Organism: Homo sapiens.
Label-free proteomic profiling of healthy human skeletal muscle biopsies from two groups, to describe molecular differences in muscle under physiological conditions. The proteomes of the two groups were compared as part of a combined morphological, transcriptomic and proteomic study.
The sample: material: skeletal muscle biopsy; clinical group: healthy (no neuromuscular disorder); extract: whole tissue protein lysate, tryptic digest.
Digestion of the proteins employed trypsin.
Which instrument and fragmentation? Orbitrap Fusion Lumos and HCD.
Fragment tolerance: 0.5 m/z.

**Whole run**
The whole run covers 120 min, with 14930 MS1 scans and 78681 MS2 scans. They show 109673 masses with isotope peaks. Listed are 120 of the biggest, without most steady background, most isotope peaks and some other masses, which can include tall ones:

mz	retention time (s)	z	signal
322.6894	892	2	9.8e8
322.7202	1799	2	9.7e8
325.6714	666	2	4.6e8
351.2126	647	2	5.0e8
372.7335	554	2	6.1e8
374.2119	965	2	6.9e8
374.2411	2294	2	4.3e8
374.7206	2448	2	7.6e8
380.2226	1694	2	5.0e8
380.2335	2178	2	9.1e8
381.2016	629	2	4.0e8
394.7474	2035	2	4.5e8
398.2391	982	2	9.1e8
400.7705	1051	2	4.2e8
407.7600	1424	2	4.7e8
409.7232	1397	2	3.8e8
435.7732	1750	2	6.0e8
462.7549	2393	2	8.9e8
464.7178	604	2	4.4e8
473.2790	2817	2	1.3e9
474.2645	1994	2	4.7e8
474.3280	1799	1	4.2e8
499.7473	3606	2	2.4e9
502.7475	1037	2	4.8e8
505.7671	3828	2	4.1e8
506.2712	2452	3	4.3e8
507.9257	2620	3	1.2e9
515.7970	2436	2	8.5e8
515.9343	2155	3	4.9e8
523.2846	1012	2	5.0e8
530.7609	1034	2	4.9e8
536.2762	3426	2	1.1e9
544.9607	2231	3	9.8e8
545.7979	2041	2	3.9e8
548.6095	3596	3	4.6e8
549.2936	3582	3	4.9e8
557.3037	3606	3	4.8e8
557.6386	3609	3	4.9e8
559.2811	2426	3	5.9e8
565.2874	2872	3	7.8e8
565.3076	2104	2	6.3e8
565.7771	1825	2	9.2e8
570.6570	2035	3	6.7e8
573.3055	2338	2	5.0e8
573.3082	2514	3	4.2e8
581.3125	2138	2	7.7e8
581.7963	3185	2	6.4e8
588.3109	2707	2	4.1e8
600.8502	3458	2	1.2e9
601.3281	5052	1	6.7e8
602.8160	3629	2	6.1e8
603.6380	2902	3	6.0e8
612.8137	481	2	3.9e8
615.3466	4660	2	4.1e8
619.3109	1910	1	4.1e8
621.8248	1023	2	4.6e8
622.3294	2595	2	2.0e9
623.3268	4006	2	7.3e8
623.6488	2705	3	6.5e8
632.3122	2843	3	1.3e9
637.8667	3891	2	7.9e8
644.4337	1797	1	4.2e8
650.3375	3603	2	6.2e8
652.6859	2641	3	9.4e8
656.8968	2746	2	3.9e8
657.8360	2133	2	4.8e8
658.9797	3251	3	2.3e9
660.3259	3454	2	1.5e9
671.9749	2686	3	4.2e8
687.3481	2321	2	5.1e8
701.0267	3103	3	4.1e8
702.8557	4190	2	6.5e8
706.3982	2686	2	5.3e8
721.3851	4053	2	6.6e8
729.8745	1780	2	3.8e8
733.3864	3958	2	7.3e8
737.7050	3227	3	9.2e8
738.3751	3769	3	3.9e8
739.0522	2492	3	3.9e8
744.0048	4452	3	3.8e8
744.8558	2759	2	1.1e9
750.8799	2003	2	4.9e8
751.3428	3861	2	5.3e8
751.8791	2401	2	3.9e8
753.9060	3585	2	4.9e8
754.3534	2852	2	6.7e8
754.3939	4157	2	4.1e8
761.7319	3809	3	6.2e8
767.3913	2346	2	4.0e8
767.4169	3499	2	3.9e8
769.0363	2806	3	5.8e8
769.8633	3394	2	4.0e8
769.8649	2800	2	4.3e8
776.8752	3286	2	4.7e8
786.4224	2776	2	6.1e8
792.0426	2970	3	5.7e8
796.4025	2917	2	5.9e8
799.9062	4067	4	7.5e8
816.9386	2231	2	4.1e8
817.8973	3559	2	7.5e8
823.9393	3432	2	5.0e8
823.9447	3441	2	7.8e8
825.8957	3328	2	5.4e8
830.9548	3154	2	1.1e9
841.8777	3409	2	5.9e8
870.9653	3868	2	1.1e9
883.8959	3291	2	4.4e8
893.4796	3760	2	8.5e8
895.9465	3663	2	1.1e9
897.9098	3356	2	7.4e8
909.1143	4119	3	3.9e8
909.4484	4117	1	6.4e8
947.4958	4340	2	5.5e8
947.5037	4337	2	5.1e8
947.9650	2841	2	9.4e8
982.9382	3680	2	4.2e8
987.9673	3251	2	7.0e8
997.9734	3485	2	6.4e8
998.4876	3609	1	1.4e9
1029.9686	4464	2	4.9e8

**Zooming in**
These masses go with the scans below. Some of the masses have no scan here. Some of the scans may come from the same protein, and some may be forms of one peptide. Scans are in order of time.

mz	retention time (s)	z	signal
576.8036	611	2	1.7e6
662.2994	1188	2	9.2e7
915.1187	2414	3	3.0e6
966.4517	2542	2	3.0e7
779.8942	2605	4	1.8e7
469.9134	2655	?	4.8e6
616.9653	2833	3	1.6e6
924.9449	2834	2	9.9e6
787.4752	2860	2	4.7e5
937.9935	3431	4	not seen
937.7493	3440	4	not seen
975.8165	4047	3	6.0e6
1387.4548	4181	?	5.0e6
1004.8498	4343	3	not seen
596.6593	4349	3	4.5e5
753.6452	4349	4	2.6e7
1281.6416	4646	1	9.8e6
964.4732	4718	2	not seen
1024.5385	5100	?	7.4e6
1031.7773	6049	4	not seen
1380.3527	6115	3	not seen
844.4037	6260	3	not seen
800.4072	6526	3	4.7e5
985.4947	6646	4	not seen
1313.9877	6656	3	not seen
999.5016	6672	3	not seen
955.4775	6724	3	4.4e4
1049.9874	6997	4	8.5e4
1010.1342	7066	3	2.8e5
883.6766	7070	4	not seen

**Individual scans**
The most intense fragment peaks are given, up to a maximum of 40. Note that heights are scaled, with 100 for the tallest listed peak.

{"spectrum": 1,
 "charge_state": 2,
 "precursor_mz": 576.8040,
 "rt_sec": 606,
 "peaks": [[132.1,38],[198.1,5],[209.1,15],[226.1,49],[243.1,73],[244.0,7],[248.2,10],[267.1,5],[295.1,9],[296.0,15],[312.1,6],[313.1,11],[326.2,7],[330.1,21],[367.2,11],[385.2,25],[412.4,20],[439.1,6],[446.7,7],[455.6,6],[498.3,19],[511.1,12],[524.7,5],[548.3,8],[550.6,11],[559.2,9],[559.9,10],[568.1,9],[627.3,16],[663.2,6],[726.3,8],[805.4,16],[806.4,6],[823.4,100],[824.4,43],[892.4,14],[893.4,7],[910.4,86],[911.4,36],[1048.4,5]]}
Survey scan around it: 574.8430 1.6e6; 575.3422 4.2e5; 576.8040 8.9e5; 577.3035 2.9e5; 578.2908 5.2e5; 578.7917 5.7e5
Ions assigned: 226.1: b(2)-NH3, 243.1: b(2), 248.2: y(2), 312.1: b(3)-H2O, 313.1: b(3)-NH3, 330.1: b(3), 367.2: y(3)-H2O, 385.2: y(3), 412.4: y(7)++, 446.7: y(8)-H2O++, 455.6: y(8)++, 498.3: y(4), 627.3: y(5), 726.3: y(6), 805.4: y(7)-H2O, 823.4: y(7), 824.4: y(7) iso1, 892.4: y(8)-H2O, 910.4: y(8), 911.4: y(8) iso1
First choice: NQSPVELHTK
Chance of being right: 99%
From: Carbonic anhydrase 3 (CA3, P07451)

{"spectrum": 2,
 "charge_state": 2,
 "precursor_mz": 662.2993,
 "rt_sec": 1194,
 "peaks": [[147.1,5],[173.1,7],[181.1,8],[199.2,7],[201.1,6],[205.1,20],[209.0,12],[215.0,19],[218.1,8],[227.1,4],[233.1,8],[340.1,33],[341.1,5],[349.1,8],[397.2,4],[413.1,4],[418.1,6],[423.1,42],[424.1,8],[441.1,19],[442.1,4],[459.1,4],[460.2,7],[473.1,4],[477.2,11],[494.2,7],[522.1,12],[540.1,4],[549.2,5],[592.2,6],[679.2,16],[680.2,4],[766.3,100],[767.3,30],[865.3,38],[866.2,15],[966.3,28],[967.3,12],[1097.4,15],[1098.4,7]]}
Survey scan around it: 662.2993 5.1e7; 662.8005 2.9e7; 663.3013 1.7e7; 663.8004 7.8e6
Ions assigned: 147.1: y(1), 199.2: a(2), 201.1: y(2)-NH3, 209.0: b(2)-H2O, 218.1: y(2), 227.1: b(2), 340.1: b(3)-H2O or y(6)++, 349.1: y(3), 441.1: b(4)-H2O, 460.2: y(4)-NH3, 477.2: y(4), 540.1: b(5)-H2O, 549.2: y(10)++, 592.2: y(5), 679.2: y(6), 680.2: y(6) iso1, 766.3: y(7), 767.3: y(7) iso1, 865.3: y(8), 866.2: y(8) iso1, 966.3: y(9), 967.3: y(9) iso1, 1097.4: y(10), 1098.4: y(10) iso1
First choice: EPMTVSSDQMAK
Chance of being right: 99%
From: Carbonic anhydrase 3 (CA3, P07451)

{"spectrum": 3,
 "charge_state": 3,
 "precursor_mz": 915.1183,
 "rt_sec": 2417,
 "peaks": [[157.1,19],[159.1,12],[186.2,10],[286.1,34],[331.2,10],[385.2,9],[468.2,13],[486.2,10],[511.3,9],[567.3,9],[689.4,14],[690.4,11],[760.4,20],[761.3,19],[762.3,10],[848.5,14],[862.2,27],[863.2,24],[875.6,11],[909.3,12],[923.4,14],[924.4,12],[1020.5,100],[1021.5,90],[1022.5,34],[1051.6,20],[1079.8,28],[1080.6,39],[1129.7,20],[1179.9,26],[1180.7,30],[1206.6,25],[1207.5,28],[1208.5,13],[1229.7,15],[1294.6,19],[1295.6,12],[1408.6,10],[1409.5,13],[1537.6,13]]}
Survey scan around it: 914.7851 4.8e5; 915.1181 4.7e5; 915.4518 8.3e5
Ions assigned: 157.1: b(2), 159.1: W immonium, 286.1: b(3), 331.2: y(3), 385.2: b(4), 468.2: b(5)-H2O, 486.2: b(5), 511.3: y(10)++, 567.3: b(6)-H2O, 689.4: y(7), 760.4: y(8), 862.2: b(16)++, 923.4: y(9), 1020.5: y(10), 1079.8: y(20)++, 1179.9: y(22)++, 1206.6: y(11), 1294.6: b(12), 1295.6: b(12) iso1, 1408.6: b(14)
First choice: GVEVTVGHEQEEGGKWPYAGTAEAIK at M+1
Chance of being right: 55%
Other contenders: GVEVTVGHEQ[Deamidated]EEGGKWPYAGTAEAIK (25%)
From: Glutamine amidotransferase-like class 1 domain-containing protein 3, mitochondrial (GATD3, P0DPI2), if the peptide is right

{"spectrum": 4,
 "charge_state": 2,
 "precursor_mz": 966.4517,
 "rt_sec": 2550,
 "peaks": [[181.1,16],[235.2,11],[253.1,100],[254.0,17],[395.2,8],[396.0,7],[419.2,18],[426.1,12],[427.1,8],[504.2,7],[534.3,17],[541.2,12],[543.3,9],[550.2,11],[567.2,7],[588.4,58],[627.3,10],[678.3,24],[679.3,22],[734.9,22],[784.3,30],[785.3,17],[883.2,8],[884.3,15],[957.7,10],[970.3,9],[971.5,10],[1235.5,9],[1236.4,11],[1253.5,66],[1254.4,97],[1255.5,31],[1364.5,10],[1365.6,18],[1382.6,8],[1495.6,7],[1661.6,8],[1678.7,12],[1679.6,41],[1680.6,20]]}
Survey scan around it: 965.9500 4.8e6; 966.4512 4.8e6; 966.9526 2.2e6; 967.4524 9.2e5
Ions assigned: 235.2: b(2)-H2O, 253.1: b(2), 419.2: y(5) or b(4)-H2O, 534.3: y(6), 550.2: b(5), 627.3: y(12)++, 678.3: b(6), 784.3: y(8), 785.3: y(8) iso1, 883.2: y(9), 957.7: precursor-NH3++, 970.3: y(10), 1235.5: y(12)-H2O, 1236.4: y(12)-NH3, 1253.5: y(12), 1364.5: y(13)-NH3, 1495.6: b(13)-NH3, 1661.6: y(16)-NH3, 1678.7: y(16)
First choice: HDPSLQPWSVSYDGGSAK at M+1
Chance of being right: 90%
From: Carbonic anhydrase 3 (CA3, P07451)

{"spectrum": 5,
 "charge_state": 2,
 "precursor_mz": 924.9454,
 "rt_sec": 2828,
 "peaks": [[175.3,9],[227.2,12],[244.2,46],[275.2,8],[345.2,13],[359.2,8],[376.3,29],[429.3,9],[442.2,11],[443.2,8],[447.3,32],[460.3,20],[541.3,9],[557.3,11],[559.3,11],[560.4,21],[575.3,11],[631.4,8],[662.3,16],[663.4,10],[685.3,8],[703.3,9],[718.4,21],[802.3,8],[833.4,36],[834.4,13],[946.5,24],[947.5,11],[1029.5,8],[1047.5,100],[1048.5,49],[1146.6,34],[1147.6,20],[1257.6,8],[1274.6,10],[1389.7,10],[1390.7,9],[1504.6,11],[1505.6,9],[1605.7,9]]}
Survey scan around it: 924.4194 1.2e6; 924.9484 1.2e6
Ions assigned: 227.2: b(2)-NH3, 244.2: b(2), 275.2: y(2), 345.2: b(3), 359.2: y(3)-NH3, 376.3: y(3), 429.3: y(4)-H2O, 442.2: b(4)-H2O, 447.3: y(4), 460.3: b(4), 557.3: b(5)-H2O, 560.4: y(5), 575.3: b(5), 631.4: y(6), 685.3: b(6)-H2O, 703.3: b(6), 718.4: y(7), 802.3: b(7), 833.4: y(8), 834.4: y(8) iso1, 946.5: y(9), 947.5: y(9) iso1, 1029.5: y(10)-H2O, 1047.5: y(10), 1048.5: y(10) iso1, 1146.6: y(11), 1147.6: y(11) iso1, 1257.6: y(12)-NH3, 1274.6: y(12), 1389.7: y(13), 1390.7: y(13) iso1, 1504.6: y(14), 1505.6: y(14) iso1, 1605.7: y(15)
First choice: DQTDDQVTIDSALATQK
Chance of being right: 99%
From: Isocitrate dehydrogenase [NADP], mitochondrial (IDH2, P48735)

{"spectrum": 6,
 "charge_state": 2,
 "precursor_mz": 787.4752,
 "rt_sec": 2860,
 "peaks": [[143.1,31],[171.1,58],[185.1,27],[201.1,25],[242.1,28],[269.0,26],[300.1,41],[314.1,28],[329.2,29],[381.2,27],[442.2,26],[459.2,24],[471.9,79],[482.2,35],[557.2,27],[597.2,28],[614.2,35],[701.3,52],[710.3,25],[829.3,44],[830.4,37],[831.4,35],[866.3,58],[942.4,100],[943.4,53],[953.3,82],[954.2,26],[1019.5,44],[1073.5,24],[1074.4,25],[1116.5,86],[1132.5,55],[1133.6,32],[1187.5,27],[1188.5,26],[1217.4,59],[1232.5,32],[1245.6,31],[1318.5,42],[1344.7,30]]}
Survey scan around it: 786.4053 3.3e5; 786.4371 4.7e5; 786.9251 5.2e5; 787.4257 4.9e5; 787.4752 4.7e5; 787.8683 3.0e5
Ions assigned: 329.2: b(3), 381.2: y(7)++, 442.2: b(4), 1019.5: y(9), 1132.5: y(10), 1133.6: y(10) iso1, 1245.6: y(11), 1344.7: y(12)
First choice: KTVIIEETITTVVK
Chance of being right: 90%
From: Isoform 3 of Obscurin (OBSCN, Q5VST9-3)

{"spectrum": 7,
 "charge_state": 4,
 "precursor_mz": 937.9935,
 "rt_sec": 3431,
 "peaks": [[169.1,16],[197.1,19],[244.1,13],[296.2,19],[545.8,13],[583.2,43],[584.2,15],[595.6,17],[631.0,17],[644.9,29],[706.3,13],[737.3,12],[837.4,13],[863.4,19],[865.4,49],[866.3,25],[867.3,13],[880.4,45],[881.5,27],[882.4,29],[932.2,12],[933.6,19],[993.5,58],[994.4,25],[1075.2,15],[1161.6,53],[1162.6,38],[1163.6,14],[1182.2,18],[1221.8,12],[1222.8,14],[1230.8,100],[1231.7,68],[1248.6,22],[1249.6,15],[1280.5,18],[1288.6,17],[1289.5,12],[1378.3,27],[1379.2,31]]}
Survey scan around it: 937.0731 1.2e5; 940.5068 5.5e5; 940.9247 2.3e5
Ions assigned: 244.1: y(2), 583.2: b(5), 584.2: b(5) iso1, 737.3: b(7), 863.4: y(9)-NH3 or b(24)+++, 880.4: y(9), 881.5: y(9) iso1, 882.4: b(16)++, 932.2: b(17)++, 933.6: precursor-H2O++++, 993.5: y(10), 1075.2: y(21)++ or b(31)+++, 1161.6: y(12), 1162.6: y(12) iso1, 1182.2: y(23)++, 1230.8: y(24)++, 1248.6: y(13), 1249.6: y(13) iso1, 1280.5: y(25)++, 1378.3: y(27)++, 1379.2: b(26)++
First choice: RPEAEPGQ[Deamidated]KPVVPTLYVTEAEAHSPALPGLSGPQPK
Chance of being right: 50%
Other contenders: RPEAEPGQKPVVPTLYVTEAEAHSPALPGLSGPQ[Deamidated]PK (15%); RPEAEPGQKPVVPTLYVTEAEAHSPALPGLSGPQPK at M+1 (10%)
From: Isoform 3 of Obscurin (OBSCN, Q5VST9-3), if the peptide is right

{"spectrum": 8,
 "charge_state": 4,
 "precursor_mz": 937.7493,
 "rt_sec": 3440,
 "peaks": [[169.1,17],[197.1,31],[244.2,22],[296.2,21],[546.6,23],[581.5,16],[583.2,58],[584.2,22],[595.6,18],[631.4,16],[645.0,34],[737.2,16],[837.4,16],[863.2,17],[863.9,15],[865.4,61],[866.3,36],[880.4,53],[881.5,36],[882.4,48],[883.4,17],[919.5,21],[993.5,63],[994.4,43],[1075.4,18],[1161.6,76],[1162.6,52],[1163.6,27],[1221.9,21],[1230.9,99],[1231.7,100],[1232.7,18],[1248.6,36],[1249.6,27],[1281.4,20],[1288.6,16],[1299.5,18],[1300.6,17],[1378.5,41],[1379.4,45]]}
Ions assigned: 244.2: y(2), 581.5: y(12)++, 583.2: b(5), 584.2: b(5) iso1, 595.6: b(11)++, 645.0: b(12)++, 737.2: b(7), 837.4: a(8), 863.2: b(24)+++, 865.4: b(8), 866.3: b(8) iso1, 880.4: y(9), 881.5: y(9) iso1, 882.4: b(16)++, 919.5: y(27)+++ or b(26)+++, 993.5: y(10) or b(9), 1161.6: y(12), 1162.6: y(12) iso1, 1230.9: y(24)++, 1248.6: y(13), 1249.6: y(13) iso1, 1288.6: b(12), 1378.5: y(27)++ or b(26)++
First choice: RPEAEPGQKPVVPTLYVTEAEAHSPALPGLSGPQPK
Chance of being right: 90%
From: Isoform 3 of Obscurin (OBSCN, Q5VST9-3)

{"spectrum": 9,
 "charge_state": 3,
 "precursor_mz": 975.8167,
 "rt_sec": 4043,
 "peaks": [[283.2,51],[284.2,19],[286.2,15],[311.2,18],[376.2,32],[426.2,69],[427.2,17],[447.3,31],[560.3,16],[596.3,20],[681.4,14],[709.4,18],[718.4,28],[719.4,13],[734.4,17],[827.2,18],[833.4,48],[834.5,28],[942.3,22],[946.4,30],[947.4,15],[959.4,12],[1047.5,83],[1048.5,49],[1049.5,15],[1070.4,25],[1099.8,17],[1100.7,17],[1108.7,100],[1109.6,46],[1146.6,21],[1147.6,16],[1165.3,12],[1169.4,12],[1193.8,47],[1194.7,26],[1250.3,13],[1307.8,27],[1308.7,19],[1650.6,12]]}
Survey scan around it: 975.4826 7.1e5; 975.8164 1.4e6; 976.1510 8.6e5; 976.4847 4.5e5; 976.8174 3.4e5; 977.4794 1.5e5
Ions assigned: 283.2: a(2), 311.2: b(2), 376.2: y(3), 426.2: b(3), 427.2: b(3) iso1, 447.3: y(4), 560.3: y(5), 596.3: b(5), 681.4: a(6), 709.4: b(6), 718.4: y(7), 719.4: y(7) iso1, 833.4: y(8), 834.5: y(8) iso1, 946.4: y(9), 947.4: y(9) iso1, 1047.5: y(10), 1048.5: y(10) iso1, 1108.7: y(20)++, 1146.6: y(11), 1165.3: y(21)++, 1193.8: y(22)++, 1250.3: y(23)++, 1307.8: y(24)++, 1650.6: b(14)
First choice: YFDLGLPNRDQTDDQVTIDSALATQK at M+1
Chance of being right: 90%
From: Isocitrate dehydrogenase [NADP], mitochondrial (IDH2, P48735)

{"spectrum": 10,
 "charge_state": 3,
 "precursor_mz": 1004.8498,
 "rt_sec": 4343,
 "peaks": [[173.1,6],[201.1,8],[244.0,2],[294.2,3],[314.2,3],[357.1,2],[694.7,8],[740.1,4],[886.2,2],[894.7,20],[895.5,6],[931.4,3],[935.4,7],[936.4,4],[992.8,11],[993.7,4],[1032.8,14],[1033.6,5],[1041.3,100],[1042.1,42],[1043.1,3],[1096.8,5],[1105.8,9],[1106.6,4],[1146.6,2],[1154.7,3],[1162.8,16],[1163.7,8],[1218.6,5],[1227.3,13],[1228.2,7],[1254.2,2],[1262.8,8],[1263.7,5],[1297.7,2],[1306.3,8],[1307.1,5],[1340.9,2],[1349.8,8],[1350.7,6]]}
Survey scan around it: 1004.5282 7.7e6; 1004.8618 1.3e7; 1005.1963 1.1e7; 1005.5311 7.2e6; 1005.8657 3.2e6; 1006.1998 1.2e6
Ions assigned: 173.1: a(2), 201.1: b(2), 314.2: b(3), 740.1: y(12)++, 894.7: y(15)++, 931.4: b(9), 992.8: y(17)++, 1041.3: y(18)++, 1096.8: y(19)-H2O++, 1105.8: y(19)++, 1162.8: y(20)++, 1227.3: y(21)++, 1262.8: y(22)++, 1306.3: y(23)++, 1349.8: y(24)++
First choice: SLLSSAENEPPVPLVSNWRPPQPINNR at M+1
Chance of being right: 75%
From: Carbonic anhydrase 3 (CA3, P07451), if the peptide is right

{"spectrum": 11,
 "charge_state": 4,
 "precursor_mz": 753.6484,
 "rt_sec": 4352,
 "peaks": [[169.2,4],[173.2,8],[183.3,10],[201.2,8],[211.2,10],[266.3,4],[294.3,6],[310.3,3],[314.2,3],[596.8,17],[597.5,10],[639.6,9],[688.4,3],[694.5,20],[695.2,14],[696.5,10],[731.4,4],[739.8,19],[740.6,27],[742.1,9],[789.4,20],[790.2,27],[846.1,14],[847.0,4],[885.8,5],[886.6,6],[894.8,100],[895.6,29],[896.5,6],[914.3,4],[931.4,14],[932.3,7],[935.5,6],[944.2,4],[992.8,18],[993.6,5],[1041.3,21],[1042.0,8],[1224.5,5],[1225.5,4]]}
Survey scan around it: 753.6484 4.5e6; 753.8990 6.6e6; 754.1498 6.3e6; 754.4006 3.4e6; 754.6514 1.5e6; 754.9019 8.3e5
Ions assigned: 173.2: a(2), 183.3: b(2)-H2O, 201.2: b(2), 314.2: b(3), 596.8: y(15)+++, 639.6: y(10)++, 688.4: b(7), 694.5: y(18)+++, 696.5: y(11)++, 739.8: y(12)++, 789.4: y(13)++, 846.1: y(14)++, 894.8: y(15)++, 914.3: b(9)-NH3, 931.4: b(9), 932.3: b(9) iso1, 935.5: y(8), 944.2: y(16)++, 992.8: y(17)++, 1041.3: y(18)++, 1224.5: b(12), 1225.5: b(12) iso1
First choice: SLLSSAENEPPVPLVSNWRPPQPINNR
Chance of being right: 99%
From: Carbonic anhydrase 3 (CA3, P07451)

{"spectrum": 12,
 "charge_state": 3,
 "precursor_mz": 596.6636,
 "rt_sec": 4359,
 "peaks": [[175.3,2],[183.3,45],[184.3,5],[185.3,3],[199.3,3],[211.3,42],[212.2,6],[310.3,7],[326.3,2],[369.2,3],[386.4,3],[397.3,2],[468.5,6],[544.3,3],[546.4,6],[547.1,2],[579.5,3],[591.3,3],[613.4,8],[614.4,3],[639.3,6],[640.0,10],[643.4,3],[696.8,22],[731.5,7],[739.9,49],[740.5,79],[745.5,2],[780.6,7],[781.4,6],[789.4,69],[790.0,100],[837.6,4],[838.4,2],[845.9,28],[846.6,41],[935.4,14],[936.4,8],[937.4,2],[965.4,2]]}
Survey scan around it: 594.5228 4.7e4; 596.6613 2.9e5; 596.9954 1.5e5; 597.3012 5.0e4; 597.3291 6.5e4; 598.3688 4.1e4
Against scan 11, this peptide measures about 1223.60 Da lighter. The two peak together, so the shorter may have broken off the longer in the ion source. Recurring here: scan 11's y(8), y(11)++, y(12)++, y(13)++ and y(14)++.
Ions assigned: 175.3: y(1), 183.3: a(2), 211.3: b(2), 310.3: b(3), 386.4: y(3)-NH3, 397.3: b(4), 468.5: y(8)++, 546.4: y(9)++, 613.4: y(5), 614.4: y(5) iso1, 696.8: y(11)++, 739.9: y(12)++, 789.4: y(13)++, 845.9: y(14)++, 935.4: y(8), 936.4: y(8) iso1
First choice: PLVSNWRPPQPINNR
Chance of being right: 99%
From: Carbonic anhydrase 3 (CA3, P07451)

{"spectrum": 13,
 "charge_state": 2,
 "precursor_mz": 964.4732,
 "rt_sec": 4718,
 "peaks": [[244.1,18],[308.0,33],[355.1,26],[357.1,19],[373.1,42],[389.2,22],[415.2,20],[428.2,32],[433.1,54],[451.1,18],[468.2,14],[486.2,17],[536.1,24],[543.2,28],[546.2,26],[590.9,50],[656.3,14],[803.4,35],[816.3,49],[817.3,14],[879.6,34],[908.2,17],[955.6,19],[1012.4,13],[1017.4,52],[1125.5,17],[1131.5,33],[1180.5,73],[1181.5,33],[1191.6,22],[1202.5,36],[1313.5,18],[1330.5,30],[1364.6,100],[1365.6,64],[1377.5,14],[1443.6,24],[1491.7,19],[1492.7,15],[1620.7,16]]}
Ions assigned: 244.1: y(2), 308.0: b(3), 357.1: y(3), 428.2: y(4), 543.2: y(5), 656.3: y(6), 803.4: y(7), 879.6: y(15)++, 908.2: y(16)++, 955.6: precursor-H2O++, 1012.4: b(9), 1125.5: b(10), 1191.6: y(10), 1377.5: y(12), 1491.7: y(13), 1492.7: y(13) iso1, 1620.7: y(14)
First choice: IGHENGEFQIFLDALD[Dehydrated]K
Chance of being right: 85%
From: Carbonic anhydrase 3 (CA3, P07451)

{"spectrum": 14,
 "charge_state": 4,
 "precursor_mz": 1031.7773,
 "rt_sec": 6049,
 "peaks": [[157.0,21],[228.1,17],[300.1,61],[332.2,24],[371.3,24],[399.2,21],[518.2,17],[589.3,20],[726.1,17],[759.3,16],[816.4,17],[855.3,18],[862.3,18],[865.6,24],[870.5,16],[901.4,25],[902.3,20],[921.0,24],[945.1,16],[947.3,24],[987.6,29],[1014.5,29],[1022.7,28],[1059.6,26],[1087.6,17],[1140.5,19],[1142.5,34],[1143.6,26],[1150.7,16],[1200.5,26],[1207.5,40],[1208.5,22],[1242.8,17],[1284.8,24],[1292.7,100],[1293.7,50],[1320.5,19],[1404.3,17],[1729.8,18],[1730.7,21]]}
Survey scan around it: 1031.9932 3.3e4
Ions assigned: 300.1: b(3), 332.2: y(3), 371.3: a(4) or y(8)-H2O++, 399.2: b(4), 518.2: y(5), 589.3: y(6), 759.3: y(8), 816.4: y(9), 862.3: y(25)+++, 865.6: y(17)++, 1022.7: y(20)++, 1142.5: a(11) or y(32)-H2O+++, 1200.5: y(23)++, 1207.5: y(12), 1208.5: y(12) iso1, 1242.8: y(35)+++, 1292.7: y(25)++, 1404.3: y(27)-H2O++, 1729.8: y(17), 1730.7: y(17) iso1
First choice: AIDVPGQVQVYELQPSNLEADQPLQAIMEMGAVAADKGK
Chance of being right: 90%
From: BAG family molecular chaperone regulator 3 (BAG3, O95817)

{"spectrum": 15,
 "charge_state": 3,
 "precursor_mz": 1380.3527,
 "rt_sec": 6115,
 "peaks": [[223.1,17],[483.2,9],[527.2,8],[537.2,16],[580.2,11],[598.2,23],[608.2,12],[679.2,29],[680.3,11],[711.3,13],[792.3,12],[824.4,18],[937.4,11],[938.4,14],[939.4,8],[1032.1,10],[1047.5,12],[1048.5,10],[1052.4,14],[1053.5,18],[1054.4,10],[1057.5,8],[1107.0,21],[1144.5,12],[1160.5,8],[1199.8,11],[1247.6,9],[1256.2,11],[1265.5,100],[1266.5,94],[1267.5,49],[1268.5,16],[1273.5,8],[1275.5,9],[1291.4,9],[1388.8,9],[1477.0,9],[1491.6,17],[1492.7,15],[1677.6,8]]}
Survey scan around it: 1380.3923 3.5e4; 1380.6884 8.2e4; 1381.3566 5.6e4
Ions assigned: 527.2: y(9)++, 537.2: y(4), 608.2: y(5), 679.2: y(6), 680.3: y(6) iso1, 792.3: y(7), 939.4: y(8), 1052.4: b(19)-NH3++ or b(19)-H2O++, 1053.5: y(9), 1054.4: y(9) iso1, 1057.5: b(10)-NH3, 1265.5: y(11), 1266.5: y(11) iso1, 1491.6: y(13), 1492.7: y(13) iso1
First choice: SYPGSQLDILIDQGKDDQFLLDGQLLPDNFIAAC[Carbamidomethyl]TEK at M+1
Chance of being right: 55%
From: S-formylglutathione hydrolase (ESD, P10768), if the peptide is right

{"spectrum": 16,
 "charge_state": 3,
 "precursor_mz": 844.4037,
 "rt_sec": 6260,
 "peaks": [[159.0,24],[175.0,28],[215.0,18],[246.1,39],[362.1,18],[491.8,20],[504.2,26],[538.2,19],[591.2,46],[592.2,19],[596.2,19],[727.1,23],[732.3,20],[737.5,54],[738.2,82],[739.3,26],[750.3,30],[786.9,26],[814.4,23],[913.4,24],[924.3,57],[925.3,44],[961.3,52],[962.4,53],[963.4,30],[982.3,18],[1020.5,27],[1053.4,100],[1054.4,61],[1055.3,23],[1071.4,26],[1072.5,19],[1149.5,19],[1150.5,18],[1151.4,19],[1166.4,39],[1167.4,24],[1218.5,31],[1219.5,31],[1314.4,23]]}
Ions assigned: 159.0: W immonium, 175.0: y(1), 246.1: y(2), 491.8: b(9)-H2O++, 504.2: y(4), 591.2: y(5), 592.2: y(5) iso1, 732.3: b(7)-H2O, 738.2: y(6), 739.3: y(6) iso1, 750.3: b(7), 913.4: b(8), 924.3: y(7), 982.3: b(9)-H2O, 1053.4: y(8), 1054.4: y(8) iso1, 1071.4: b(10), 1072.5: b(10) iso1, 1149.5: y(9)-NH3, 1166.4: y(9), 1167.4: y(9) iso1, 1218.5: b(11)
First choice: EAHGEILYSAFFLEWFSEEAR
Chance of being right: 99%
From: Succinate-semialdehyde dehydrogenase, mitochondrial (ALDH5A1, P51649)

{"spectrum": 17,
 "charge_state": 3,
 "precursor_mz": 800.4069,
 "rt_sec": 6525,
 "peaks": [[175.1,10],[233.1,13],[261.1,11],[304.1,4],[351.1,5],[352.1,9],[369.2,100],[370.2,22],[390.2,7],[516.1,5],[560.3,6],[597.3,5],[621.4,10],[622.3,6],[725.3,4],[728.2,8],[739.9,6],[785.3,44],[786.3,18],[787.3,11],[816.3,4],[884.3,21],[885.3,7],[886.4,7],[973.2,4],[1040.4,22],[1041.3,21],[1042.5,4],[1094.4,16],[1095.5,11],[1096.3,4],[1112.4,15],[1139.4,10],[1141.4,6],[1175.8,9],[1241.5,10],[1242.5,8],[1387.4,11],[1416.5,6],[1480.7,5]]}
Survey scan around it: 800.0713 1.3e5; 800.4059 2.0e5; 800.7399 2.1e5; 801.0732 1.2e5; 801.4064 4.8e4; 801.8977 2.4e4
Ions assigned: nothing assigned
First choice: not identified

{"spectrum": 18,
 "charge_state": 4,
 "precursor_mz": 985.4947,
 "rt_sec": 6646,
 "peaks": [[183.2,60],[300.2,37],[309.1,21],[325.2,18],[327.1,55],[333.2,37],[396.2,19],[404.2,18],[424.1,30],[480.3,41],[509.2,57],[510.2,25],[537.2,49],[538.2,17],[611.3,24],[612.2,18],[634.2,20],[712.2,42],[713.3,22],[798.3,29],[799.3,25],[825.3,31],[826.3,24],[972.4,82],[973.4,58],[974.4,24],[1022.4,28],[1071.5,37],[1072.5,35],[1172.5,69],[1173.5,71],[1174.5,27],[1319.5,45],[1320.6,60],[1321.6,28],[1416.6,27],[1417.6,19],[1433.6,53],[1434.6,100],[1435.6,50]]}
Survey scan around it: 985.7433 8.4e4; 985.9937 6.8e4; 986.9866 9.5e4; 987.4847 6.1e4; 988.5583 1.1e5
Against scan 14, the neutral mass is about 185.13 Da lighter. Shared peaks include that scan's b(3). Moved by the same mass: that scan's y(5) to 333.2 (y(3) here), y(6) to 404.2 (y(4) here), y(12) to 1022.4 (y(10) here).
Ions assigned: 300.2: b(3), 333.2: y(3), 404.2: y(4), 1022.4: y(10), 1320.6: y(25)++
First choice: AIDVPGQVQVYELQPSNLEADQPLQAIMEMGAVAADK
Chance of being right: 60%
From: BAG family molecular chaperone regulator 3 (BAG3, O95817), if the peptide is right

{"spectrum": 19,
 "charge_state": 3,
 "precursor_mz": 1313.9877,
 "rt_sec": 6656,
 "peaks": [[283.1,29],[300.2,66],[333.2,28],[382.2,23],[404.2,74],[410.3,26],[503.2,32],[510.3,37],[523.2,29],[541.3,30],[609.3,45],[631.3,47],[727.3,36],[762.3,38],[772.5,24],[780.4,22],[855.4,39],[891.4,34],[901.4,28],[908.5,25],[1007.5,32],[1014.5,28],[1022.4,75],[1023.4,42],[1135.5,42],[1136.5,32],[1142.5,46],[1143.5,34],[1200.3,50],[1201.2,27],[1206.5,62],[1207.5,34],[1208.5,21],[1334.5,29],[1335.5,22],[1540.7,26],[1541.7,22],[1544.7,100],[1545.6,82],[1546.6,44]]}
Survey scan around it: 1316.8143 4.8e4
Ions assigned: 283.1: b(3)-NH3, 300.2: b(3), 333.2: y(3), 404.2: y(4), 503.2: y(5), 631.3: y(7), 762.3: y(8), 780.4: b(8), 891.4: y(9), 908.5: b(9), 1007.5: b(10), 1022.4: y(10), 1023.4: y(10) iso1, 1135.5: y(11), 1136.5: y(11) iso1, 1200.3: y(23)++, 1206.5: y(12), 1207.5: y(12) iso1, 1334.5: y(13), 1335.5: y(13) iso1, 1540.7: b(14), 1541.7: b(14) iso1, 1544.7: y(15), 1545.6: y(15) iso1
First choice: AIDVPGQVQVYELQPSNLEADQPLQAIMEMGAVAADK at M+1
Chance of being right: 70%
Other contenders: AIDVPGQVQVYELQPSN[Deamidated]LEADQPLQAIMEMGAVAADK (5%); AIDVPGQVQVYELQ[Deamidated]PSNLEADQPLQAIMEMGAVAADK (5%)
From: BAG family molecular chaperone regulator 3 (BAG3, O95817), if the peptide is right

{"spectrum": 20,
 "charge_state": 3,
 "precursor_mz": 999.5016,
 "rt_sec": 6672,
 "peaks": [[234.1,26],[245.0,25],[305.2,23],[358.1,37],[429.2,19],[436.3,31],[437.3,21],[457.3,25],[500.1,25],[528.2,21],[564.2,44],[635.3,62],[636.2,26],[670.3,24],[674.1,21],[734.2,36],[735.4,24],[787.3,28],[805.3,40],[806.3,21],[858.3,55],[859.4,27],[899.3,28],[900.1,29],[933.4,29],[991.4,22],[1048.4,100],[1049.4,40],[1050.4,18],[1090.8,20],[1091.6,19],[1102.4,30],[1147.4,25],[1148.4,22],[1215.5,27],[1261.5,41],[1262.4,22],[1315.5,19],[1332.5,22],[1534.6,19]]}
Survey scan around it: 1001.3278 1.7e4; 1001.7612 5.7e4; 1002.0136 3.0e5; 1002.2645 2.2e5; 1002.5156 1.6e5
Ions assigned: 234.1: y(2), 305.2: y(3), 429.2: b(4)-H2O, 436.3: y(4), 564.2: y(6), 635.3: y(7), 636.2: y(7) iso1, 674.1: b(7), 734.2: y(8), 787.3: b(8), 805.3: y(9), 806.3: y(9) iso1, 858.3: b(9), 859.4: b(9) iso1, 933.4: y(10), 1048.4: y(11), 1049.4: y(11) iso1, 1102.4: b(11), 1147.4: y(12), 1148.4: y(12) iso1, 1215.5: b(12), 1261.5: y(13), 1262.4: y(13) iso1, 1315.5: y(14)-NH3, 1332.5: y(14), 1534.6: y(16)
First choice: VSMELGGLAPFIVFDSANVDQAVAGAMASK at M+1
Chance of being right: 90%
From: Succinate-semialdehyde dehydrogenase, mitochondrial (ALDH5A1, P51649)

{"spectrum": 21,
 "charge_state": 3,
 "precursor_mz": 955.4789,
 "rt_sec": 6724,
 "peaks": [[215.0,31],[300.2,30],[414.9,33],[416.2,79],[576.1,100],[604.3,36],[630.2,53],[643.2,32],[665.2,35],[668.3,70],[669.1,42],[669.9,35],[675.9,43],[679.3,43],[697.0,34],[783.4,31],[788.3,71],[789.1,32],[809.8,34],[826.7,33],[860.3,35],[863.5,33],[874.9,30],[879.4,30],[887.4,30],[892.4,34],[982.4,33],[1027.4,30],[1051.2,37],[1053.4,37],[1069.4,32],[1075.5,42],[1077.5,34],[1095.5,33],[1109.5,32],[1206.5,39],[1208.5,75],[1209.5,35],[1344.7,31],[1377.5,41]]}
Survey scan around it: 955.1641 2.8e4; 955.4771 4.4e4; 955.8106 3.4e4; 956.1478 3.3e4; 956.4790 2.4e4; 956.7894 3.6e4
Ions assigned: 416.2: y(4), 576.1: y(5), 679.3: b(14)-H2O++, 788.3: y(7), 887.4: y(8), 1027.4: b(10), 1075.5: y(10), 1095.5: b(22)++, 1206.5: y(11)
First choice: GDVQSDILAQGFGSLGLMTSVLVC[Carbamidomethyl]PDGK
Chance of being right: 90%
From: Isocitrate dehydrogenase [NADP], mitochondrial (IDH2, P48735)

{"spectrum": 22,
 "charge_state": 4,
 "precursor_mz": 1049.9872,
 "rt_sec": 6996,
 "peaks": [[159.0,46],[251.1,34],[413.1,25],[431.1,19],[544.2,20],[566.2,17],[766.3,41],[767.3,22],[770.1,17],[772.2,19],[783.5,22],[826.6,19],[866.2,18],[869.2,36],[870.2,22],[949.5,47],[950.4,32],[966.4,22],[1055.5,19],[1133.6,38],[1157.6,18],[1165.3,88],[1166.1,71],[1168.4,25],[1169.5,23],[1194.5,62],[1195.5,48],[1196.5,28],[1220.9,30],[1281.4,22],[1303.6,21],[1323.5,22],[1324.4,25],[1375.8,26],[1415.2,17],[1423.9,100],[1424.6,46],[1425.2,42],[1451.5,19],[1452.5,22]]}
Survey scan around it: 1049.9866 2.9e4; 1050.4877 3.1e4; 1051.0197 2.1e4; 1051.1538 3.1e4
Ions assigned: 159.0: W immonium, 251.1: a(2), 566.2: b(4), 766.3: y(7), 767.3: y(7) iso1, 966.4: y(9), 1194.5: y(11), 1195.5: y(11) iso1, 1323.5: y(12), 1375.8: y(24)++, 1415.2: y(25)-H2O++, 1423.9: y(25)++, 1451.5: y(13)
First choice: DYWTYQGSFTTPPCEECIVWLLLKEPMTVSSDQMAK
Chance of being right: 60%
From: Carbonic anhydrase 3 (CA3, P07451), if the peptide is right

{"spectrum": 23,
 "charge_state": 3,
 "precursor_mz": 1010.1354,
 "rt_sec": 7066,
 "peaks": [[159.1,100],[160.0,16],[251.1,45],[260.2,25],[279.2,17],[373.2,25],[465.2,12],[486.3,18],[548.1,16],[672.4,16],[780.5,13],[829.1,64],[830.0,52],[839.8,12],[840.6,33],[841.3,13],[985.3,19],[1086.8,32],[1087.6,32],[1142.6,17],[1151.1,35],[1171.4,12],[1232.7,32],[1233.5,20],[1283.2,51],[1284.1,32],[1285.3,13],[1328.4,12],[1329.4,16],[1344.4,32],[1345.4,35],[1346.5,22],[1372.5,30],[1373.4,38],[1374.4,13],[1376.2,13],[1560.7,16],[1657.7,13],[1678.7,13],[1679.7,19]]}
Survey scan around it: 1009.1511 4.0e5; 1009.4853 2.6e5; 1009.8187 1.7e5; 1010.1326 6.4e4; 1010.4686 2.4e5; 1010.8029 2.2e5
Ions assigned: 159.1: W immonium, 251.1: a(2), 260.2: y(2), 279.2: b(2), 373.2: y(3), 465.2: b(3), 486.3: y(4), 548.1: b(4)-H2O, 672.4: y(5), 839.8: y(13)++, 1086.8: y(18)++, 1328.4: b(21)++, 1678.7: y(13)
First choice: DYWTYQGSFTTPPC[Carbamidomethyl]EEC[Carbamidomethyl]IVWLLLK plus a sodium ion in place of a proton (+21.982 Da), site not determined
Chance of being right: 40%
From: Carbonic anhydrase 3 (CA3, P07451), if the peptide is right

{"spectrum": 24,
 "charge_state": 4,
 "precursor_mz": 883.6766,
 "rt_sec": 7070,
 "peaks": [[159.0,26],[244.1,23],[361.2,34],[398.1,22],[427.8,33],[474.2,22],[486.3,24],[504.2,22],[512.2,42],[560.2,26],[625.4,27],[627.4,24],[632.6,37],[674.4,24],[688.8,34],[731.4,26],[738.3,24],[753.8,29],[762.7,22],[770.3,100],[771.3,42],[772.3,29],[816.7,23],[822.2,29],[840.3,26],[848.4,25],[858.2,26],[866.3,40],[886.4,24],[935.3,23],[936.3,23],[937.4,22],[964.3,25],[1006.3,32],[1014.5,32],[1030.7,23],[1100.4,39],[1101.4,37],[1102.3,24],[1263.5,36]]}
Ions assigned: 159.0: W immonium, 361.2: y(2), 474.2: y(3), 560.2: b(10)++, 770.3: y(6), 771.3: y(6) iso1, 822.2: b(7), 935.3: b(8), 936.3: y(16)++, 1006.3: b(9), 1100.4: y(9), 1263.5: y(10)
First choice: FDTEEEAIAIANAADVGLAGYFYSQDPAQIWR
Chance of being right: 90%
From: Succinate-semialdehyde dehydrogenase, mitochondrial (ALDH5A1, P51649)

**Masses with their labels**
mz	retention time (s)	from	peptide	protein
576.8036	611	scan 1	NQSPVELHTK	CA3
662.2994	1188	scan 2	EPMTVSSDQMAK	CA3
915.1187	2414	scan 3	GVEVTVGHEQEEGGKWPYAGTAEAIK at M+1 (uncertain)	GATD3, if the peptide is right
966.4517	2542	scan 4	HDPSLQPWSVSYDGGSAK at M+1	CA3
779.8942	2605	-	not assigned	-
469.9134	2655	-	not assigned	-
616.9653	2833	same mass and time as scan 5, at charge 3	DQTDDQVTIDSALATQK	IDH2
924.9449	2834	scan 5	DQTDDQVTIDSALATQK	IDH2
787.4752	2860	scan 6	KTVIIEETITTVVK	OBSCN
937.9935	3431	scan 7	RPEAEPGQ[Deamidated]KPVVPTLYVTEAEAHSPALPGLSGPQPK (uncertain)	OBSCN, if the peptide is right
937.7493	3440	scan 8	RPEAEPGQKPVVPTLYVTEAEAHSPALPGLSGPQPK	OBSCN
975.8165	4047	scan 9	YFDLGLPNRDQTDDQVTIDSALATQK at M+1	IDH2
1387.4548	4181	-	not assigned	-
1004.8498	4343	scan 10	SLLSSAENEPPVPLVSNWRPPQPINNR at M+1 (uncertain)	CA3, if the peptide is right
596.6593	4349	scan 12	PLVSNWRPPQPINNR	CA3
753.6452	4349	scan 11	SLLSSAENEPPVPLVSNWRPPQPINNR	CA3
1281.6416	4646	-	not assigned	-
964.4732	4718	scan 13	IGHENGEFQIFLDALD[Dehydrated]K	CA3
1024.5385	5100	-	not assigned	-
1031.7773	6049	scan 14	AIDVPGQVQVYELQPSNLEADQPLQAIMEMGAVAADKGK	BAG3
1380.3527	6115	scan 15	SYPGSQLDILIDQGKDDQFLLDGQLLPDNFIAAC[Carbamidomethyl]TEK at M+1 (uncertain)	ESD, if the peptide is right
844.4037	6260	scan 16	EAHGEILYSAFFLEWFSEEAR	ALDH5A1
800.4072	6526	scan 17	not assigned	-
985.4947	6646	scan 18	AIDVPGQVQVYELQPSNLEADQPLQAIMEMGAVAADK (uncertain)	BAG3, if the peptide is right
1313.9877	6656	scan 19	AIDVPGQVQVYELQPSNLEADQPLQAIMEMGAVAADK at M+1 (uncertain)	BAG3, if the peptide is right
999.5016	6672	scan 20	VSMELGGLAPFIVFDSANVDQAVAGAMASK at M+1	ALDH5A1
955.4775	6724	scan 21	GDVQSDILAQGFGSLGLMTSVLVC[Carbamidomethyl]PDGK	IDH2
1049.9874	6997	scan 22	DYWTYQGSFTTPPCEECIVWLLLKEPMTVSSDQMAK (uncertain)	CA3, if the peptide is right
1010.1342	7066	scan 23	DYWTYQGSFTTPPC[Carbamidomethyl]EEC[Carbamidomethyl]IVWLLLK with a sodium ion in place of a proton (+21.982 Da) (unlocalised) (only a guess)	CA3, if the peptide is right
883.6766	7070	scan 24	FDTEEEAIAIANAADVGLAGYFYSQDPAQIWR	ALDH5A1

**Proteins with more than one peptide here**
- Scans 1, 2, 4, 11, 12 and 13: 6 peptides of Carbonic anhydrase 3 (CA3, P07451). These scans cover residues 27-36, 40-57, 149-165, 213-224 and 227-253 of its 260 residues. Scans 10, 22 and 23 may belong here too.
- Scans 5, 9 and 21: 3 peptides of Isocitrate dehydrogenase [NADP], mitochondrial (IDH2, P48735). These scans cover residues 81-106 and 313-340 of its 452 residues.
- Scans 6 and 8: 2 peptides of Isoform 3 of Obscurin (OBSCN, Q5VST9-3). These scans cover residues 6231-6244 and 6289-6324 of its 6620 residues. Scan 7 may belong here too.
- Scans 16, 20 and 24: 3 peptides of Succinate-semialdehyde dehydrogenase, mitochondrial (ALDH5A1, P51649). These scans cover residues 152-172, 303-332 and 449-480 of its 535 residues.